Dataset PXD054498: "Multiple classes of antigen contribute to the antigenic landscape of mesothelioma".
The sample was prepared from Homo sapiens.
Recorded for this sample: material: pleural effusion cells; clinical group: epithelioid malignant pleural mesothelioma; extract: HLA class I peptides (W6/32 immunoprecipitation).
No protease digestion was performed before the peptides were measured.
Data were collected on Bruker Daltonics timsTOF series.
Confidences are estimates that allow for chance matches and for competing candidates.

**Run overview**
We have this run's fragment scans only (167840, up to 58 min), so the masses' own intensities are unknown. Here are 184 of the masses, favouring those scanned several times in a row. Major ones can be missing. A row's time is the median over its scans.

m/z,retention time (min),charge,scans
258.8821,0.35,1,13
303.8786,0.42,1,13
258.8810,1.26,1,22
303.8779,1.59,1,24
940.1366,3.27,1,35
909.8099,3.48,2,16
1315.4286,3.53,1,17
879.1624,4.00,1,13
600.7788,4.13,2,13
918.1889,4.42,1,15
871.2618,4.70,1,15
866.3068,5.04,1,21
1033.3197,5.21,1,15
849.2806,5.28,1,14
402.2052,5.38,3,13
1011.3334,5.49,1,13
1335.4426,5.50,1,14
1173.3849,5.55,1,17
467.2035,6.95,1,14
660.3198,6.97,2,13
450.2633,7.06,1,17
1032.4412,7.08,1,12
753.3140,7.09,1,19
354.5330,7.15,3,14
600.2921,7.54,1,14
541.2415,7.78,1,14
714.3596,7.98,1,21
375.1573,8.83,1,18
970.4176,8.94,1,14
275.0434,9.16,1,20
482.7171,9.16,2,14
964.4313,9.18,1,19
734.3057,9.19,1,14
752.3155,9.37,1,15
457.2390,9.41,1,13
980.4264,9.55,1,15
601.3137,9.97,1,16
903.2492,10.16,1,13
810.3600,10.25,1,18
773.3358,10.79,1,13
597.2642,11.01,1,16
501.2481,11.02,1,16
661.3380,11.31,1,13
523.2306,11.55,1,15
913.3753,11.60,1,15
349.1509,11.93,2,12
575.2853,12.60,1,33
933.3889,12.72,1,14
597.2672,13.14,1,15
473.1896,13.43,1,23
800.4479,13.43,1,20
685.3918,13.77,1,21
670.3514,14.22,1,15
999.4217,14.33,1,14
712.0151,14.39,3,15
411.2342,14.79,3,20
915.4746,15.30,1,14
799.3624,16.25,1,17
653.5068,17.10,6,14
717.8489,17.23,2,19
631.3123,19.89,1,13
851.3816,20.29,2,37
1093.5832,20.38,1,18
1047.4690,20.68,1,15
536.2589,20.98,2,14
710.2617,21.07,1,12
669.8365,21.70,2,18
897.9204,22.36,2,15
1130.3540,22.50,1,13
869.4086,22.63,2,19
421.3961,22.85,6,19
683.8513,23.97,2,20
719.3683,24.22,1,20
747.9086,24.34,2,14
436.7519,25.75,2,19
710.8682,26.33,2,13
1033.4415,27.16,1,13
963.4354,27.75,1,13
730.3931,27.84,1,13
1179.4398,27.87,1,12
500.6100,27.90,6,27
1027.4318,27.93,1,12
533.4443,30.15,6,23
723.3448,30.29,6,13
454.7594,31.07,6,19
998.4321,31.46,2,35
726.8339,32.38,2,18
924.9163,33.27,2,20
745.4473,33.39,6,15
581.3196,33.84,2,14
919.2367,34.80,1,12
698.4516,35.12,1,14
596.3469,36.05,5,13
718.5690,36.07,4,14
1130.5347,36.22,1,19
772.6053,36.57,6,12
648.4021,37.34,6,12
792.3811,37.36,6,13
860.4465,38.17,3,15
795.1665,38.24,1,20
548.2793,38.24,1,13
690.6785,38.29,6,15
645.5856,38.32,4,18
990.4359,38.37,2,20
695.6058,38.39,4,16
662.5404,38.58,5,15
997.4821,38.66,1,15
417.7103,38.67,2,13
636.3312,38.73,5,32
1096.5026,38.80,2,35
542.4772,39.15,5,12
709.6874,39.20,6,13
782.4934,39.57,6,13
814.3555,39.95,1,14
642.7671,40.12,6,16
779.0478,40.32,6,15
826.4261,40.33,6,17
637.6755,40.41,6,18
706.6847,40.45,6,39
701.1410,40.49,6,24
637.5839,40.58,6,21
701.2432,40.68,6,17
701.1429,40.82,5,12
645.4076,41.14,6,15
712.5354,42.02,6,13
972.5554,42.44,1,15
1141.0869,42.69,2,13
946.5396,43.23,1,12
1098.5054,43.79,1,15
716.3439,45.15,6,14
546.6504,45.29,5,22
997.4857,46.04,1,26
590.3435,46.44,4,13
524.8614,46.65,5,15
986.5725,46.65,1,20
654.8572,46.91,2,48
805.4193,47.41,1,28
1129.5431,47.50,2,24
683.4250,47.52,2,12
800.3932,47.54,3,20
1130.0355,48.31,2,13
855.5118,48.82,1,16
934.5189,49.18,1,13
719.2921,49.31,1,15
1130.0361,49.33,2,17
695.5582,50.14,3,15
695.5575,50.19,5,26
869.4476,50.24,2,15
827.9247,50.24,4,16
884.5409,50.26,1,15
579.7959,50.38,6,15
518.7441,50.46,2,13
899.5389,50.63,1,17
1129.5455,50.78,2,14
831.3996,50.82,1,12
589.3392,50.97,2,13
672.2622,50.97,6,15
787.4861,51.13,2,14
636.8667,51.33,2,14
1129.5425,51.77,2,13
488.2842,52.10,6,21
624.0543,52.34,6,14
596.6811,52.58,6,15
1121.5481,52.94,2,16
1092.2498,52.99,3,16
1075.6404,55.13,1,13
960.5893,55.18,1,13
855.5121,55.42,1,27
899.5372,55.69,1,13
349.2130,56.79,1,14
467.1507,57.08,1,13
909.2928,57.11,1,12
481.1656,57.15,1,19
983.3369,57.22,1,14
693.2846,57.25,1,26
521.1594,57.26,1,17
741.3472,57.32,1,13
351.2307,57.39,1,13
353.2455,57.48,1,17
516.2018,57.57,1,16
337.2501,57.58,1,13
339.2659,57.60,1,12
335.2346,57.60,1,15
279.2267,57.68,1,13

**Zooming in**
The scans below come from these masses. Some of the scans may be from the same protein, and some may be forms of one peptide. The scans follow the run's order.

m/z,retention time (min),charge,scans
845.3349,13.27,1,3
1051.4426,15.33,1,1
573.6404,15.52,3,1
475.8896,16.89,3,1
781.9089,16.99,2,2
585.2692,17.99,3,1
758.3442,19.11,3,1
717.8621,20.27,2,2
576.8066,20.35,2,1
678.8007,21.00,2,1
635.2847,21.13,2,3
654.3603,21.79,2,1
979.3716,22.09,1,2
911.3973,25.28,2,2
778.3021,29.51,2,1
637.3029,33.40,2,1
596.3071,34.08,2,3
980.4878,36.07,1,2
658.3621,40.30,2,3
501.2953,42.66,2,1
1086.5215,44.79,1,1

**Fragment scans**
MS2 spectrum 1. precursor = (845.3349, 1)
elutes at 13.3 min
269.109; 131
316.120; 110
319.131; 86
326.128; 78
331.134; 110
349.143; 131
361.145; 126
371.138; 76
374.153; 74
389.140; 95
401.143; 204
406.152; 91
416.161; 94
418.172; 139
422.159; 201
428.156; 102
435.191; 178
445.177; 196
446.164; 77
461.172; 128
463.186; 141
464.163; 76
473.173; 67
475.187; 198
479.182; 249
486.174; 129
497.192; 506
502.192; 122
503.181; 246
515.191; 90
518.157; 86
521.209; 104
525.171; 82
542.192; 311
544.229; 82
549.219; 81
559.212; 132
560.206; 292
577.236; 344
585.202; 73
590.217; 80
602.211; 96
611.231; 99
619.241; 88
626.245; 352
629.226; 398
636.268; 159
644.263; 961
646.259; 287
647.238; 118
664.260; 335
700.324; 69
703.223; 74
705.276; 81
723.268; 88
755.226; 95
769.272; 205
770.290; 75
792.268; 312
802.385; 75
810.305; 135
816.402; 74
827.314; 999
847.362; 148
Fragment annotation:
mz,ion
269.109,y2
319.131,int(NFG)
326.128,y3
349.143,b3
389.140,b4-NH3
422.159,y5-H2O
435.191,a5
445.177,b5-H2O
446.164,b5-NH3
463.186,b5
479.182,y6-H2O
497.192,y6
502.192,b6-H2O
503.181,b6-NH3
559.212,b7-H2O
560.206,b7-NH3
577.236,b7
626.245,y7-H2O
636.268,a8
644.263,y7
646.259,b8-H2O
647.238,b8-NH3
664.260,b8
827.314,precursor-H2O
First choice: SNFGGGGSY (prob. 0.99)

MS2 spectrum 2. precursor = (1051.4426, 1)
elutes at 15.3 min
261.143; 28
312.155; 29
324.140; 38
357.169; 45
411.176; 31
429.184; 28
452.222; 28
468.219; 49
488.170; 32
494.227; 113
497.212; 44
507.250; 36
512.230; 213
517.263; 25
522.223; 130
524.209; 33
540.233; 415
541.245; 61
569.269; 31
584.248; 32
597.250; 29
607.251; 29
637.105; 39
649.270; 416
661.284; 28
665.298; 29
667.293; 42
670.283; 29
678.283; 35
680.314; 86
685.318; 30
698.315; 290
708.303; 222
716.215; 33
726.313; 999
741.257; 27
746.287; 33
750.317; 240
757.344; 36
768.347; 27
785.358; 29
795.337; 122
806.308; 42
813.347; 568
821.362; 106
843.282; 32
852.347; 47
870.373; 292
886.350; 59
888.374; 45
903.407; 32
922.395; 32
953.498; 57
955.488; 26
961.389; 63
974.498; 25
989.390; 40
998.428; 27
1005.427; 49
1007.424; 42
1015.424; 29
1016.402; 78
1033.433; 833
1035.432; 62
Fragment annotation:
mz,ion
324.140,int(HW)
411.176,int(HWS)
512.230,y4
522.223,b5-H2O
540.233,b5
541.245,b5 M+1
649.270,y5
698.315,a6
708.303,b6-H2O
726.313,b6
750.317,y6
785.358,a7
795.337,b7-H2O
813.347,b7
821.362,y7
852.347,b8-H2O
870.373,b8
922.395,y8
1033.433,precursor-H2O
First choice: ETATHWSGY (prob. 0.99)

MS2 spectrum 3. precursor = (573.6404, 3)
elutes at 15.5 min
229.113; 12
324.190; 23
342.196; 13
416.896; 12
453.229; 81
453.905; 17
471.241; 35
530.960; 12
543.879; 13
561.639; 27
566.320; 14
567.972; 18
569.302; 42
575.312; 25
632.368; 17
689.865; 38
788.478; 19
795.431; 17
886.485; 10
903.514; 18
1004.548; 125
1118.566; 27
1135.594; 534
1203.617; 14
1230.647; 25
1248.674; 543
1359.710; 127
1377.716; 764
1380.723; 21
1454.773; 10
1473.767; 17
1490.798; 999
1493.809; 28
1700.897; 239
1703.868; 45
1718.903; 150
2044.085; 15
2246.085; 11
Fragment annotation:
mz,ion
229.113,b2
324.190,b3-H2O
342.196,b3
453.229,b4-H2O
471.241,b4
566.320,b5-H2O
567.972,precursor-NH3 3+
632.368,y6
788.478,y7
795.431,y14 2+
886.485,y8-NH3
903.514,y8
1004.548,y9
1118.566,y10-NH3
1135.594,y10
1230.647,y11-H2O
1248.674,y11
1359.710,y12-H2O
1377.716,y12
1473.767,y13-NH3
1490.798,y13
1718.903,precursor
First choice: EVIEIMTDRGSGKKR (prob. 0.99)

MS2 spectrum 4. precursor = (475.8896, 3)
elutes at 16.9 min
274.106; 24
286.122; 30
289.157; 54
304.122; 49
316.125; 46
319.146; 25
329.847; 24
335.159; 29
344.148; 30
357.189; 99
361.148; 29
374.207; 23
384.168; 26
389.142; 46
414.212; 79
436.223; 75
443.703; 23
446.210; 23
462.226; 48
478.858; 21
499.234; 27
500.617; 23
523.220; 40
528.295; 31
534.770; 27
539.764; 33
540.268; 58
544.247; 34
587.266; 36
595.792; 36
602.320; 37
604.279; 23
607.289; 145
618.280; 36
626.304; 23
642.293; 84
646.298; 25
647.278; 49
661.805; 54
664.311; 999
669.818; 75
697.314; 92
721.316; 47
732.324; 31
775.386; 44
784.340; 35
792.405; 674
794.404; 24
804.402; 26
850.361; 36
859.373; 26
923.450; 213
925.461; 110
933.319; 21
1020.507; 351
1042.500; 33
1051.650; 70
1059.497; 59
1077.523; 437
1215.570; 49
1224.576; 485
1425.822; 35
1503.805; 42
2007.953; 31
Fragment annotation:
mz,ion
286.122,int(GPM)
289.157,y3
357.189,int(PMK)
389.142,b4-NH3
414.212,int(GPMK)
436.223,y4
462.226,y9 2+
604.279,y12-NH3 2+
607.289,y6
647.278,y7-NH3
664.311,y7
669.818,y13 2+
775.386,y8-NH3
792.405,y8
859.373,b9-NH3
923.450,y9
1020.507,y10
1077.523,y11
1224.576,y12
First choice: SNFGPMKGGNFGGR (prob. 0.99)

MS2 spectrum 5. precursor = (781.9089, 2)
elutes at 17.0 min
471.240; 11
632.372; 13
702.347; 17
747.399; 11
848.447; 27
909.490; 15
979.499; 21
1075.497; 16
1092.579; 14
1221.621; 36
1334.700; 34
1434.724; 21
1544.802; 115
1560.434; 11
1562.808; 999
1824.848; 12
Against scan 3, this peptide measures about 156.10 Da lighter. Recurring here: that scan's b4. Shifted by that mass: that scan's y7 to 632.372 (y6 here), y9 to 848.447 (y8 here), y10 to 979.499 (y9 here), y11 to 1092.579 (y10 here), y12 to 1221.621 (y11 here).
Fragment annotation:
mz,ion
471.240,b4
632.372,y6
747.399,y7
848.447,y8
979.499,y9
1092.579,y10
1221.621,y11
1334.700,y12
1562.808,precursor
First choice: EVIEIMTDRGSGKK (prob. 0.90)

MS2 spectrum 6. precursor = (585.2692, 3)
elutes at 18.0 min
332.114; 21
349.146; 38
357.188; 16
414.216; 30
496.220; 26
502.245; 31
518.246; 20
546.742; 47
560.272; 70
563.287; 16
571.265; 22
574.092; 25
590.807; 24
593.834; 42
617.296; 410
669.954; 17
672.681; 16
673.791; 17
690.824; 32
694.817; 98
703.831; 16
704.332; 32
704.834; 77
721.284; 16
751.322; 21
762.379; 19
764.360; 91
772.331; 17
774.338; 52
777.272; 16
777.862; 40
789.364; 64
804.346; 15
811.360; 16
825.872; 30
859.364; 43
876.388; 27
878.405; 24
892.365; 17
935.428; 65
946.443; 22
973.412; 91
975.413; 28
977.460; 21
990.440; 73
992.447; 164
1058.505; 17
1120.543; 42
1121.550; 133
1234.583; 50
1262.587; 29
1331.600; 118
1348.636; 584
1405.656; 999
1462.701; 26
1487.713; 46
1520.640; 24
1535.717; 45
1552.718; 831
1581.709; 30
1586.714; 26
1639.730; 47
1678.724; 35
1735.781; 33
Relative to scan 4, this peptide measures about 328.14 Da heavier. Shifted by that mass: scan 4's y3 to 617.296 (y7 here), y4 to 764.360 (y8 here), y6 to 935.428 (y10 here), y7 to 992.447 (y11 here), y8 to 1120.543 (y12 here).
Fragment annotation:
mz,ion
349.146,b3
357.188,int(PMK)
414.216,int(GPMK)
518.246,y16 3+
560.272,y6
617.296,y7
694.817,y15-NH3 2+
704.332,b14 2+
764.360,y8
811.360,b17-NH3 2+
859.364,b9-NH3
876.388,b9
878.405,y9
935.428,y10
973.412,b10-NH3
975.413,y11-NH3
990.440,b10
992.447,y11
1120.543,y12
1331.600,y14-NH3
1348.636,y14
1405.656,y15
1552.718,y16
1581.709,b16
First choice: SNFGPMKGGNFGGRSSGP (prob. 0.99)

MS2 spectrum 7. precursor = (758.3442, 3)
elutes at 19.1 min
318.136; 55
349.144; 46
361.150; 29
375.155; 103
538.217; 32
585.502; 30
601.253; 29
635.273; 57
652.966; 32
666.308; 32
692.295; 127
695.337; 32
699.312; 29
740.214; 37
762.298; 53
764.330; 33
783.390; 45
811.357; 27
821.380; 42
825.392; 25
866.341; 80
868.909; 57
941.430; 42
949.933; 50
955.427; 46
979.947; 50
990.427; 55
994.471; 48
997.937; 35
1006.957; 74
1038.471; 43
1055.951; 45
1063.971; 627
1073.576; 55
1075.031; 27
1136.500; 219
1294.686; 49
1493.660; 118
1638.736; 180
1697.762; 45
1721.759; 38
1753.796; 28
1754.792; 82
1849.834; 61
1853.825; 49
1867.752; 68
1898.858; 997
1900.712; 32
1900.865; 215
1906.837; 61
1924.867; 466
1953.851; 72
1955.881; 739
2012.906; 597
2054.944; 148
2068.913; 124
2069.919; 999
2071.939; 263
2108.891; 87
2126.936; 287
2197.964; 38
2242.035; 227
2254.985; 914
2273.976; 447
Against scan 6, this peptide measures about 519.22 Da heavier. Shared peaks include that scan's b3 and b10. Shifted by that mass: that scan's y7 to 1136.500 (y13 here), y15 to 1924.867 (y21 here), y16 to 2071.939 (y22 here).
Fragment annotation:
mz,ion
318.136,y4
349.144,b3
375.155,y5
538.217,y6
635.273,y7
692.295,y8
695.337,b14-H2O 2+
699.312,y15 2+
762.298,y9-NH3
811.357,b17-NH3 2+
866.341,y10
941.430,b19-NH3 2+
949.933,b19 2+
990.427,b10
997.937,b21-H2O 2+
1006.957,b21 2+
1063.971,b23 2+
1136.500,y13
1493.660,y17-H2O
1638.736,b17
1753.796,y19-NH3
1849.834,y20-H2O
1898.858,b19
1906.837,y21-H2O
1924.867,y21
1955.881,b20
2012.906,b21
2054.944,y22-NH3
2069.919,b22
2071.939,y22
2108.891,b23-H2O
2126.936,b23
First choice: SNFGPMKGGNFGGRSSGPYGGGGQ (prob. 0.99)

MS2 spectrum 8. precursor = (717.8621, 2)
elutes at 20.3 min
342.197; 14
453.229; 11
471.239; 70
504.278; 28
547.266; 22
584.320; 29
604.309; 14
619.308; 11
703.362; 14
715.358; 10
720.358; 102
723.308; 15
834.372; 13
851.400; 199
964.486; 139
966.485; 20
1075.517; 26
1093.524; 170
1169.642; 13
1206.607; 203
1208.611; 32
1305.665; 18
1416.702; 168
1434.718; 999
Compared with scan 5, the neutral mass is about 128.09 Da lighter. Recurring here: that scan's b4. Shifted by that mass: that scan's y6 to 504.278 (y5 here), y7 to 619.308 (y6 here), y8 to 720.358 (y7 here), y9 to 851.400 (y8 here), y10 to 964.486 (y9 here).
Fragment annotation:
mz,ion
342.197,b3
453.229,b4-H2O
471.239,b4
504.278,y5
547.266,y10 2+
584.320,b5
619.308,y6
715.358,b6
720.358,y7
834.372,y8-NH3
851.400,y8
964.486,y9
1075.517,y10-H2O
1093.524,y10
1206.607,y11
1305.665,y12
1434.718,precursor
First choice: EVIEIMTDRGSGK (prob. 0.99)

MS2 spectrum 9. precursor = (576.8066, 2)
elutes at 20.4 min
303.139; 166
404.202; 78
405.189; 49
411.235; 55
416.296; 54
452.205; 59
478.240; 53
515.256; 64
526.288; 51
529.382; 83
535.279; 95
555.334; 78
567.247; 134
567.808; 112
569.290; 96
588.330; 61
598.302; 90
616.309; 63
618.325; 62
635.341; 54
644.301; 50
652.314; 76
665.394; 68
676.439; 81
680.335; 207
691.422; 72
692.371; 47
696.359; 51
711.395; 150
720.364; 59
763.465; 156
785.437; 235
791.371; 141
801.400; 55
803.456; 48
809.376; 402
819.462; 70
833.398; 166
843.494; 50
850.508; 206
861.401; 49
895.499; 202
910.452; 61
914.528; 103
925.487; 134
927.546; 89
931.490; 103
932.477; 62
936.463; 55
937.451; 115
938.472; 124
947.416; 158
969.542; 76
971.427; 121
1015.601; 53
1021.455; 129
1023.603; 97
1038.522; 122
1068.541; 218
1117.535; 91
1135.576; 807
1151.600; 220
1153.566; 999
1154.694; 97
Fragment annotation:
mz,ion
452.205,y3-H2O
555.334,b5
567.808,precursor-H2O 2+
598.302,y4
665.394,b6-H2O
711.395,y5
803.456,b7-NH3
895.499,y7
931.490,b8-NH3
First choice: QEALLKHQW (prob. 0.90)

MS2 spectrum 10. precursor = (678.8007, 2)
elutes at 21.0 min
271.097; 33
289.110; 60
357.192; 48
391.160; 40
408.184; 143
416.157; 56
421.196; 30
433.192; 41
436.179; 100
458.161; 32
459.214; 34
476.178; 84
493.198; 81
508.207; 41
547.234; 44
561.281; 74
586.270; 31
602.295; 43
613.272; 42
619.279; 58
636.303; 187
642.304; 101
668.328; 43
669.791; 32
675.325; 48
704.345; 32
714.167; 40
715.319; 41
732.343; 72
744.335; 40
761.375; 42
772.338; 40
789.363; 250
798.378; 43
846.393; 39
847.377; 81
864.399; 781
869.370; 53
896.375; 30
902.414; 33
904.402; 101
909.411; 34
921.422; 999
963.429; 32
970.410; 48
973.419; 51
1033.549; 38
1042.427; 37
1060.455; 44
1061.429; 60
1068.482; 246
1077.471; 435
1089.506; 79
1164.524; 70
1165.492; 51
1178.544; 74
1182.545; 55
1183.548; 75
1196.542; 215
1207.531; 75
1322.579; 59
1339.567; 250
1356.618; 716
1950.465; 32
Fragment annotation:
mz,ion
271.097,b3-H2O
289.110,b3
357.192,int(PMK)
408.184,a4
433.192,int(FGPM)
436.179,b4
476.178,b5-NH3
493.198,b5
508.207,y6
619.279,y7-NH3
636.303,y7
669.791,precursor-H2O 2+
847.377,y9-NH3
864.399,y9
904.402,y10-NH3
921.422,y10
963.429,b10
1060.455,b11-NH3
1068.482,y11
1077.471,b11
1165.492,y12-NH3
1182.545,y12
1183.548,y12 M+1
1207.531,b12-NH3
First choice: SSNFGPMKGGNFGG (prob. 0.99)

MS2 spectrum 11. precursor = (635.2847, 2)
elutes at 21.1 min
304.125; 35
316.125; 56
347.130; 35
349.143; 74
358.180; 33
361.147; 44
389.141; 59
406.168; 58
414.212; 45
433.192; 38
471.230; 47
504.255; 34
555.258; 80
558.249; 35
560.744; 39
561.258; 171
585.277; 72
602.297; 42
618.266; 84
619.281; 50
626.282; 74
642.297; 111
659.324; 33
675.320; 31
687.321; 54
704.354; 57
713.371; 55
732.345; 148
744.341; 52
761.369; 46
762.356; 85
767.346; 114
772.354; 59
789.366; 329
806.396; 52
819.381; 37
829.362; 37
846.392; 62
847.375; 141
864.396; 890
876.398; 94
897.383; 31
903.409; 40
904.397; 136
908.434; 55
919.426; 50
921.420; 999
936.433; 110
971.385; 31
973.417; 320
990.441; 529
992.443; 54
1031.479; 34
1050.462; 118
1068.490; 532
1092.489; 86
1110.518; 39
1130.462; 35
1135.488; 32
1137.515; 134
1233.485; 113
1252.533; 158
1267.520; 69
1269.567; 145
Relative to scan 10, this peptide measures about 87.03 Da lighter. Shared peaks include scan 10's y9, y10 and y11. Shifted by that mass: that scan's b4 to 349.143 (b3 here), b5 to 406.168 (b4 here), b10 to 876.398 (b9 here), b11 to 990.441 (b10 here).
Fragment annotation:
mz,ion
349.143,b3
389.141,b4-NH3
406.168,b4
414.212,int(GPMK)
433.192,int(FGPM)
471.230,int(PMKGG)
560.744,b11-NH3 2+
585.277,int(PMKGGN)
619.281,y7-NH3
626.282,precursor-H2O 2+
744.341,b7-H2O
762.356,b7
767.346,y8
819.381,b8
847.375,y9-NH3
864.396,y9
876.398,b9
904.397,y10-NH3
921.420,y10
973.417,b10-NH3
990.441,b10
1068.490,y11
1137.515,b11
1269.567,precursor
First choice: SNFGPMKGGNFGG (prob. 0.99)

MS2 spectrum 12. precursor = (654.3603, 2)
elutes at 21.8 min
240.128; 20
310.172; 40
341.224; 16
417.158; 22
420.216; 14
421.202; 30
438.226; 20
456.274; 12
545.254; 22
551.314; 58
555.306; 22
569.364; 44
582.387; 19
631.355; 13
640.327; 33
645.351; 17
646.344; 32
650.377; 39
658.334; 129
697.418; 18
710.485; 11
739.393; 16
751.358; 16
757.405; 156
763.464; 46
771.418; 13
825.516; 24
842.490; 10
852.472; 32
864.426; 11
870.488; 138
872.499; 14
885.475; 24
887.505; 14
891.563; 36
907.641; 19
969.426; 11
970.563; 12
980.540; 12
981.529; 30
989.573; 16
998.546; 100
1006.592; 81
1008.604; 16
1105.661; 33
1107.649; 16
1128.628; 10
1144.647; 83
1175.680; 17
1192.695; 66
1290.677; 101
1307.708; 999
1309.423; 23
Fragment annotation:
mz,ion
310.172,y2
417.158,b4
420.216,y3-H2O
421.202,y3-NH3
438.226,y3
456.274,int(VDKI)
545.254,b5
551.314,y4
555.306,b10-NH3 2+
640.327,b6-H2O
645.351,precursor-H2O 2+
650.377,y5
658.334,b6
739.393,b7-H2O
757.405,b7
763.464,y6
842.490,a8
852.472,b8-H2O
870.488,b8
891.563,y7
970.563,a9
980.540,b9-H2O
981.529,b9-NH3
989.573,y8-NH3
998.546,b9
1006.592,y8
1105.661,y9
1175.680,y10-NH3
1192.695,y10
1307.708,precursor
First choice: DSVDKIVIQKY (prob. 0.99)

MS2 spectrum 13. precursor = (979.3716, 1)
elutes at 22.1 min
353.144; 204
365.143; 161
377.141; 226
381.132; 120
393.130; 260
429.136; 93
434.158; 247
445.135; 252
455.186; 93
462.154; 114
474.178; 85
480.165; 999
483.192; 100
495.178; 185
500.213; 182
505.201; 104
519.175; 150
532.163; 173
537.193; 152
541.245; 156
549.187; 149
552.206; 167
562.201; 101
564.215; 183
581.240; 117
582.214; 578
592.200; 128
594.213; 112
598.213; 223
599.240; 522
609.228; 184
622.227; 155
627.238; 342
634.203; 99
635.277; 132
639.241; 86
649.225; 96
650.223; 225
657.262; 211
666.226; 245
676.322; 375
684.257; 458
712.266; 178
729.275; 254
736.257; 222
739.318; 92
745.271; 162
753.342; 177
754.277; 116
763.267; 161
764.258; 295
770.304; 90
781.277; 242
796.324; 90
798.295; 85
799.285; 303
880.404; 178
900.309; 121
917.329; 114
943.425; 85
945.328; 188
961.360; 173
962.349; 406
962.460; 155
Fragment annotation:
mz,ion
353.144,y3
365.143,b3
377.141,int(NDF)
434.158,int(NDFG)
462.154,b4-H2O
480.165,b4
483.192,y4-NH3
500.213,y4
598.213,y5-NH3
599.240,a5
609.228,b5-H2O
627.238,b5
684.257,b6
712.266,y6-NH3
729.275,y6
770.304,a7
781.277,b7-NH3
798.295,b7
961.360,precursor-H2O
962.349,precursor-NH3
First choice: SYNDFGNY (prob. 0.99)

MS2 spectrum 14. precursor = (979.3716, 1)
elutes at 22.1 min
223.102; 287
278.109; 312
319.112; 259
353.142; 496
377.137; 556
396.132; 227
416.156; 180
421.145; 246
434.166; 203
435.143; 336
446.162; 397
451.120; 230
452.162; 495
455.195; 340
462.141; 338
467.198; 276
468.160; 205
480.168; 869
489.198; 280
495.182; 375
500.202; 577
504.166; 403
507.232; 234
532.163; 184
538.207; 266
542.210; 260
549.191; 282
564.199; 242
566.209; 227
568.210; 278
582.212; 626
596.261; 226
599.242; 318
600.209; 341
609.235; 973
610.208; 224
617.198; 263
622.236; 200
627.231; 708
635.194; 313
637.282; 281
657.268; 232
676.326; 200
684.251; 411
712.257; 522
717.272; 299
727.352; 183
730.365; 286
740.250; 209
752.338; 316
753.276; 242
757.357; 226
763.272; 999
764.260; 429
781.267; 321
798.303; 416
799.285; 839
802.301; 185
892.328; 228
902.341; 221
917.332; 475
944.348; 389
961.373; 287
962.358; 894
The same precursor as scan 13 and at about the same time. The peaks in common include scan 13's b4, b5, b6, b7, y3 and y4.
Fragment annotation:
mz,ion
223.102,a2
278.109,y2-H2O
353.142,y3
377.137,int(NDF)
434.166,int(NDFG)
462.141,b4-H2O
480.168,b4
500.202,y4
599.242,a5
609.235,b5-H2O
610.208,b5-NH3
627.231,b5
684.251,b6
712.257,y6-NH3
781.267,b7-NH3
798.303,b7
892.328,y7
961.373,precursor-H2O
962.358,precursor-NH3
First choice: SYNDFGNY (prob. 0.99)

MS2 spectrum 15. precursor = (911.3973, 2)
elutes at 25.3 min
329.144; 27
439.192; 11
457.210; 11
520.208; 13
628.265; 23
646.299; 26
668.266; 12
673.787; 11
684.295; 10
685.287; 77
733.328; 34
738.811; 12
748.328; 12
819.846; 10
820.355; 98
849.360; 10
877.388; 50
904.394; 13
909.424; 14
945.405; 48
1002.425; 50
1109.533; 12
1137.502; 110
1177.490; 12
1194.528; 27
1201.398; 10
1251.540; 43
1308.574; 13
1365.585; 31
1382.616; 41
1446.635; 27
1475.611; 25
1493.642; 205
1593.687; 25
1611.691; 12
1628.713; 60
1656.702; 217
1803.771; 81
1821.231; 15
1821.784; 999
Fragment annotation:
mz,ion
329.144,y2
439.192,b10 2+
457.210,y3
628.265,y6
646.299,b7
668.266,y7-NH3
685.287,y7
733.328,b8
738.811,b17-NH3 2+
819.846,b18-H2O 2+
820.355,b9
877.388,b10
945.405,y9
1002.425,y10
1137.502,b12
1177.490,b13-NH3
1194.528,b13
1251.540,b14
1308.574,b15
1365.585,b16
1446.635,y15
1475.611,b17-H2O
1493.642,b17
1593.687,y16
1628.713,a18
1656.702,b18
1821.784,precursor
First choice: GGNFGGRSSGPYGGGGQYF (prob. 0.99)

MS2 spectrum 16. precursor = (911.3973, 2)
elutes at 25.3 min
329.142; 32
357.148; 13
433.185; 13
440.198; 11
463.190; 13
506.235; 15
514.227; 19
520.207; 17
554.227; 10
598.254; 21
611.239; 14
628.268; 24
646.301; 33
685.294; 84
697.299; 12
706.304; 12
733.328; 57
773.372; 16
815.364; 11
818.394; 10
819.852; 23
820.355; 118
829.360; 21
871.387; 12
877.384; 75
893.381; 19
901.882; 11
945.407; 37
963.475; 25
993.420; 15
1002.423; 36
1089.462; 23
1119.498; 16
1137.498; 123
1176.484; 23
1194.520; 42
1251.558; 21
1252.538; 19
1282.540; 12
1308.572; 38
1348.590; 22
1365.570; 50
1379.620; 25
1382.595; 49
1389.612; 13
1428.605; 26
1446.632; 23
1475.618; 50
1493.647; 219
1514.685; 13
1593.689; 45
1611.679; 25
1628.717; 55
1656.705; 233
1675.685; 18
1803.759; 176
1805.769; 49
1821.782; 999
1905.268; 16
Same precursor as scan 15 and at about the same time. Shared peaks include that scan's b18, y2, y6, y7, y9, y10, y15 and y16.
Fragment annotation:
mz,ion
329.142,y2
433.185,b5
514.227,y4
554.227,y5-NH3
611.239,y6-NH3
628.268,y6
646.301,b7
685.294,y7
733.328,b8
819.852,b18-H2O 2+
820.355,b9
877.384,b10
945.407,y9
1002.423,y10
1089.462,y11
1119.498,b12-H2O
1137.498,b12
1176.484,y12
1194.520,b13
1251.558,b14
1308.572,b15
1365.570,b16
1389.612,y14
1428.605,y15-H2O
1446.632,y15
1475.618,b17-H2O
1493.647,b17
1593.689,y16
1628.717,a18
1656.705,b18
1821.782,precursor
First choice: GGNFGGRSSGPYGGGGQYF (prob. 0.99)

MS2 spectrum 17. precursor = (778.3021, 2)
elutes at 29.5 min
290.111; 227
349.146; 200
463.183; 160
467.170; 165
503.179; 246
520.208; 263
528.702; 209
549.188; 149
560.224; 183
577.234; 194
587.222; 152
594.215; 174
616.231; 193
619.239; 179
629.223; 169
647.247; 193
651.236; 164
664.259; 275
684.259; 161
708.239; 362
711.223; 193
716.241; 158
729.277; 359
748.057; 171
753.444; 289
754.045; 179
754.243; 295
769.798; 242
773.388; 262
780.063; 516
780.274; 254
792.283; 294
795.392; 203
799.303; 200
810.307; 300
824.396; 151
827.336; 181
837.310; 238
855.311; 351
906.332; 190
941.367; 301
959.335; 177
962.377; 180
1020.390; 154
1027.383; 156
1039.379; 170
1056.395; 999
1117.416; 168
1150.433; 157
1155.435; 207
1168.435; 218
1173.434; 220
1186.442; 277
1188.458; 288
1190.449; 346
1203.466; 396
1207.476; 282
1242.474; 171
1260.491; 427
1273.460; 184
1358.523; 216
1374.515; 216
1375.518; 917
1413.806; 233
Against scan 13, the neutral mass is about 576.23 Da heavier. Recurring here: that scan's y6. Shifted by that mass: that scan's b3 to 941.367 (b10 here), b4 to 1056.395 (b11 here), b5 to 1203.466 (b12 here), b6 to 1260.491 (b13 here), b7 to 1374.515 (b14 here).
Fragment annotation:
mz,ion
349.146,b3
463.183,b5
503.179,b6-NH3
520.208,b6
577.234,b7
647.247,b8-NH3
664.259,b8
729.277,y6
769.798,precursor-NH3 2+
810.307,b9-NH3
827.336,b9
941.367,b10
1039.379,b11-NH3
1056.395,b11
1150.433,y11
1186.442,b12-NH3
1190.449,y12-NH3
1203.466,b12
1207.476,y12
1242.474,b13-H2O
1260.491,b13
1374.515,b14
First choice: SNFGGGGSYNDFGNY (prob. 0.99)

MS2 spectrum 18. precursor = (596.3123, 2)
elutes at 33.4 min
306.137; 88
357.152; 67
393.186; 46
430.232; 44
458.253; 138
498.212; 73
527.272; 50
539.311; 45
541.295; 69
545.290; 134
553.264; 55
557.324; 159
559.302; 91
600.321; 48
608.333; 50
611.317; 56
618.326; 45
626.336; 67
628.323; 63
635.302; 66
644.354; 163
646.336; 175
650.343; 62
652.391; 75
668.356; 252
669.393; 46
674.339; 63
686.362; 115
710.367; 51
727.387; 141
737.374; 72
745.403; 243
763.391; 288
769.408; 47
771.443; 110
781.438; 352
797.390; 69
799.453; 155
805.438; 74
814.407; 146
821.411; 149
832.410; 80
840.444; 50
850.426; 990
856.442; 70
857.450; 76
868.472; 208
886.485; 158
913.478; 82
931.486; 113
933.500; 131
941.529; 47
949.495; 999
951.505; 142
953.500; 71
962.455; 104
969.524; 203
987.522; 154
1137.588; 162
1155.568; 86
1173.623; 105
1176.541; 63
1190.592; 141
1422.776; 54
Fragment annotation:
mz,ion
306.137,y2
393.186,y3
458.253,int(SKEL)
539.311,b5-H2O
557.324,b5
635.302,y5
668.356,b6-H2O
686.362,b6
745.403,y6-H2O
763.391,y6
781.438,b7-H2O
799.453,b7
832.410,y7-H2O
850.426,y7
868.472,b8-H2O
886.485,b8
931.486,y8-H2O
949.495,y8
969.524,b9-H2O
987.522,b9
First choice: ELVSKELSTW (prob. 0.99)

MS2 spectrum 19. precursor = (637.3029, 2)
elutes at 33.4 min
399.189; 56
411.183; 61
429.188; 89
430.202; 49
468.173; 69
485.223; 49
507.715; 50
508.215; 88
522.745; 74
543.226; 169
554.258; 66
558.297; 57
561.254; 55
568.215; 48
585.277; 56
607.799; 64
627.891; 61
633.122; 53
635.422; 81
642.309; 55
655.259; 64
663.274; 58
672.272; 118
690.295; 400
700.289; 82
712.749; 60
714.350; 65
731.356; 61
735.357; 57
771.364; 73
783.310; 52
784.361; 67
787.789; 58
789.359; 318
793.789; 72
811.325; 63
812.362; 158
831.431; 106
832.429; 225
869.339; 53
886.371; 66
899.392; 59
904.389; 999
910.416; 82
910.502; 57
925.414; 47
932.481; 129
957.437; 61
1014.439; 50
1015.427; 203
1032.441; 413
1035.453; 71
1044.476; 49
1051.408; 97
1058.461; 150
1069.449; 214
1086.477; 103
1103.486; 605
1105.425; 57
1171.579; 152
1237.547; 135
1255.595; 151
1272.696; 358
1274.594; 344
Fragment annotation:
mz,ion
429.188,y3
485.223,b5
507.715,y8-H2O 2+
508.215,y8-NH3 2+
543.226,y4
672.272,y5-H2O
690.295,y5
714.350,b7-NH3
731.356,b7
771.364,y6-H2O
789.359,y6
886.371,y7-H2O
904.389,y7
1014.439,y8-H2O
1015.427,y8-NH3
1032.441,y8
1103.486,y9
First choice: AVAQDVFNHSW (prob. 0.99)

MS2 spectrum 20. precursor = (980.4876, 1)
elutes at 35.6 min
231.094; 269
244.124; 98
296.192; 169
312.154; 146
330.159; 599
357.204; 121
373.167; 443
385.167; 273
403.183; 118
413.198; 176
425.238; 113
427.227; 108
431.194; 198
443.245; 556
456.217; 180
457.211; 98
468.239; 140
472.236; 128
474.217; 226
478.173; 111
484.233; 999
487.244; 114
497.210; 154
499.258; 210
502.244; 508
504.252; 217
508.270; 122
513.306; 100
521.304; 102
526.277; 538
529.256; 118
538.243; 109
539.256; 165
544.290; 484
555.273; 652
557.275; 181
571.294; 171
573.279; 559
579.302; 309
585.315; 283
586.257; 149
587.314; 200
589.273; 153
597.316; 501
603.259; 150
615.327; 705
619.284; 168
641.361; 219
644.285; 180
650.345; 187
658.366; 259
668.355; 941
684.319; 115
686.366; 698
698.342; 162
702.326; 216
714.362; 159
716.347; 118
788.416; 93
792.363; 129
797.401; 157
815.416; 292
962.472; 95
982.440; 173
Fragment annotation:
mz,ion
231.094,b2
244.124,int(TAA)
330.159,b3
357.204,int(ITAA)
373.167,int(TAAE)
425.238,b4-H2O
443.245,b4
526.277,b5-H2O
538.243,y5
544.290,b5
597.316,b6-H2O
615.327,b6
658.366,a7
668.355,b7-H2O
686.366,b7
797.401,b8-H2O
962.472,precursor-H2O
First choice: TEVITAAEF (prob. 0.99)

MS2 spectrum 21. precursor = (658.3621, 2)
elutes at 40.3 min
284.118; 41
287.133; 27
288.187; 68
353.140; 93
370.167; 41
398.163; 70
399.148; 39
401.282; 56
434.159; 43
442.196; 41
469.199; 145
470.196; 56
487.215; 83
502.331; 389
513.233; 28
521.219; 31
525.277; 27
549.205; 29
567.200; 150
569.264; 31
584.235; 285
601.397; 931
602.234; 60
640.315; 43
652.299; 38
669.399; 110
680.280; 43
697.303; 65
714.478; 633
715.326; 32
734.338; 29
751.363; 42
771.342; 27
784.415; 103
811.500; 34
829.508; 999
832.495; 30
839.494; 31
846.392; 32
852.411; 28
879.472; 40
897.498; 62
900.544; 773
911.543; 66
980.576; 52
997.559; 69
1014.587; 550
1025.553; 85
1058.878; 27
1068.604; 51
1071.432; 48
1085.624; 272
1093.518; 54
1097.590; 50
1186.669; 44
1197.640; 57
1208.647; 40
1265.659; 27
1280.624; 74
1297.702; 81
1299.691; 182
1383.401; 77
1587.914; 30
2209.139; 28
Fragment annotation:
mz,ion
284.118,b3-H2O
287.133,int(TAN)
398.163,b4-H2O
399.148,b4-NH3
401.282,y3
469.199,b5-H2O
470.196,b5-H2O M+1
487.215,b5
502.331,y4
601.397,y5
602.234,b6
697.303,b7-H2O
714.478,y6
715.326,b7
811.500,y7-H2O
829.508,y7
900.544,y8
997.559,y9-NH3
1014.587,y9
1068.604,y10-NH3
1085.624,y10
1186.669,y11
First choice: ETANADIVTLLR (prob. 0.99)

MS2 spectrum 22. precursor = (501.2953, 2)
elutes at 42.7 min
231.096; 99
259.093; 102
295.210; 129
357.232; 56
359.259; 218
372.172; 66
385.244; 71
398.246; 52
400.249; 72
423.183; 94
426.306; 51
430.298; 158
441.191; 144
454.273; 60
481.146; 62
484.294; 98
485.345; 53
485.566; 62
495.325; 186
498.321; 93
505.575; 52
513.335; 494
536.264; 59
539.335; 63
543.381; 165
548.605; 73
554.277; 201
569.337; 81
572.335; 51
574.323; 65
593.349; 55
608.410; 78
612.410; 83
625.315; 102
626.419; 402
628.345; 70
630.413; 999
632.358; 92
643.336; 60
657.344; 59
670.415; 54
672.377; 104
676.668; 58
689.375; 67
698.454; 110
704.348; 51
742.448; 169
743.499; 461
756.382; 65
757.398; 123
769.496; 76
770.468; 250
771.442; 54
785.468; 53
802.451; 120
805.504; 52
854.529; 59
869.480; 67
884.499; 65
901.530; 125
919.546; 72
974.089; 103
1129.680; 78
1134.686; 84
Fragment annotation:
mz,ion
231.096,a2
259.093,b2
359.259,y3
372.172,b3
385.244,int(ISLA)
400.249,int(SLAK)
426.306,int(LAKL)
430.298,y4
441.191,b4-H2O
543.381,y5
554.277,b5-H2O
612.410,y6-H2O
625.315,b6-H2O
630.413,y6
643.336,b6
743.499,y7
854.529,y8-H2O
884.499,b8
First choice: EEISLAKLV (prob. 0.99)

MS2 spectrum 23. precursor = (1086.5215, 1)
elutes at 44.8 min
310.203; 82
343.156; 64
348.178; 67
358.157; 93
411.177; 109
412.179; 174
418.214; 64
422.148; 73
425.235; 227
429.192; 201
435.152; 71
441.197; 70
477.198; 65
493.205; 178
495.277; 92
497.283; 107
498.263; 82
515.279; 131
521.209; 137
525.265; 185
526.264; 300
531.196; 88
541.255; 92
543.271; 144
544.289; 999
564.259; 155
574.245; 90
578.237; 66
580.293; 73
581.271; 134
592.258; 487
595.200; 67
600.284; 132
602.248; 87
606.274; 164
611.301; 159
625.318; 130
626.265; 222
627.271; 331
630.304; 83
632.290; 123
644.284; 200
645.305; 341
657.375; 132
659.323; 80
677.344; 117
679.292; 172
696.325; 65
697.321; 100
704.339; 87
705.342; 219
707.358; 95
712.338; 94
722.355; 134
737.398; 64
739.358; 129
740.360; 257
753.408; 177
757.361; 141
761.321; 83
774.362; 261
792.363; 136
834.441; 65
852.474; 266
Fragment annotation:
mz,ion
358.157,b3
411.177,b4-H2O
429.192,b4
495.277,y4
564.259,a5
574.245,b5-H2O
592.258,b5
677.344,a6
705.342,b6
774.362,b7-H2O
792.363,b7
First choice: EEVAYISLY (prob. 0.95)

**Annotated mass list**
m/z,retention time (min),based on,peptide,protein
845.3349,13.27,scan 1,SNFGGGGSY,HNRNPA1 (or a close relative)
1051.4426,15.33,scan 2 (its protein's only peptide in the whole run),ETATHWSGY,MAOB (rests on one peptide)
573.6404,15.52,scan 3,EVIEIMTDRGSGKKR,HNRNPA1 (or a close relative)
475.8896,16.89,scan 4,SNFGPMKGGNFGGR,HNRNPA1 (or a close relative)
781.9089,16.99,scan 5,EVIEIMTDRGSGKK,HNRNPA1 (or a close relative)
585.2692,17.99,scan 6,SNFGPMKGGNFGGRSSGP,HNRNPA1 (or a close relative)
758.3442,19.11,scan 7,SNFGPMKGGNFGGRSSGPYGGGGQ,HNRNPA1 (or a close relative)
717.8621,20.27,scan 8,EVIEIMTDRGSGK,HNRNPA1 (or a close relative)
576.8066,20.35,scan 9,QEALLKHQW,TAF1A
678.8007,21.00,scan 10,SSNFGPMKGGNFGG,HNRNPA1 (or a close relative)
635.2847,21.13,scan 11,SNFGPMKGGNFGG,HNRNPA1 (or a close relative)
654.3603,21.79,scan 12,DSVDKIVIQKY,HNRNPA1 (or a close relative)
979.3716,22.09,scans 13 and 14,SYNDFGNY,HNRNPA1 (or a close relative)
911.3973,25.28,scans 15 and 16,GGNFGGRSSGPYGGGGQYF,HNRNPA1 (or a close relative)
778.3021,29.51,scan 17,SNFGGGGSYNDFGNY,HNRNPA1 (or a close relative)
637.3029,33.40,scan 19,AVAQDVFNHSW,TAF1A
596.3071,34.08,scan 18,ELVSKELSTW,DIDO1
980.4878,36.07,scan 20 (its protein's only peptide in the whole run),TEVITAAEF,PPP2R2A (or a close relative) (rests on one peptide)
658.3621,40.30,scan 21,ETANADIVTLLR,ACAP1
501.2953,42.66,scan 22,EEISLAKLV,DIDO1
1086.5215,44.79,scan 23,EEVAYISLY,DIDO1

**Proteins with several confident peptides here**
- Scans 1, 3, 4, 5, 6, 7, 8, 10, 11, 12, 13, 14, 15, 16 and 17: 13 peptides of Heterogeneous nuclear ribonucleoprotein A1 (HNRNPA1, P09651). These scans cover residues 132-146, 157-167, 304-318 and 322-348 of its 372 residues. Each could also come from a close relative.
- Scans 9 and 19: 2 peptides of TATA box-binding protein-associated factor RNA polymerase I subunit A (TAF1A, Q15573). These scans cover residues 62-70 and 210-220 of its 450 residues.
- Scans 18, 22 and 23: 3 peptides of Death-inducer obliterator 1 (DIDO1, Q9BTC0). These scans cover residues 747-755, 761-770 and 1129-1137 of its 2240 residues.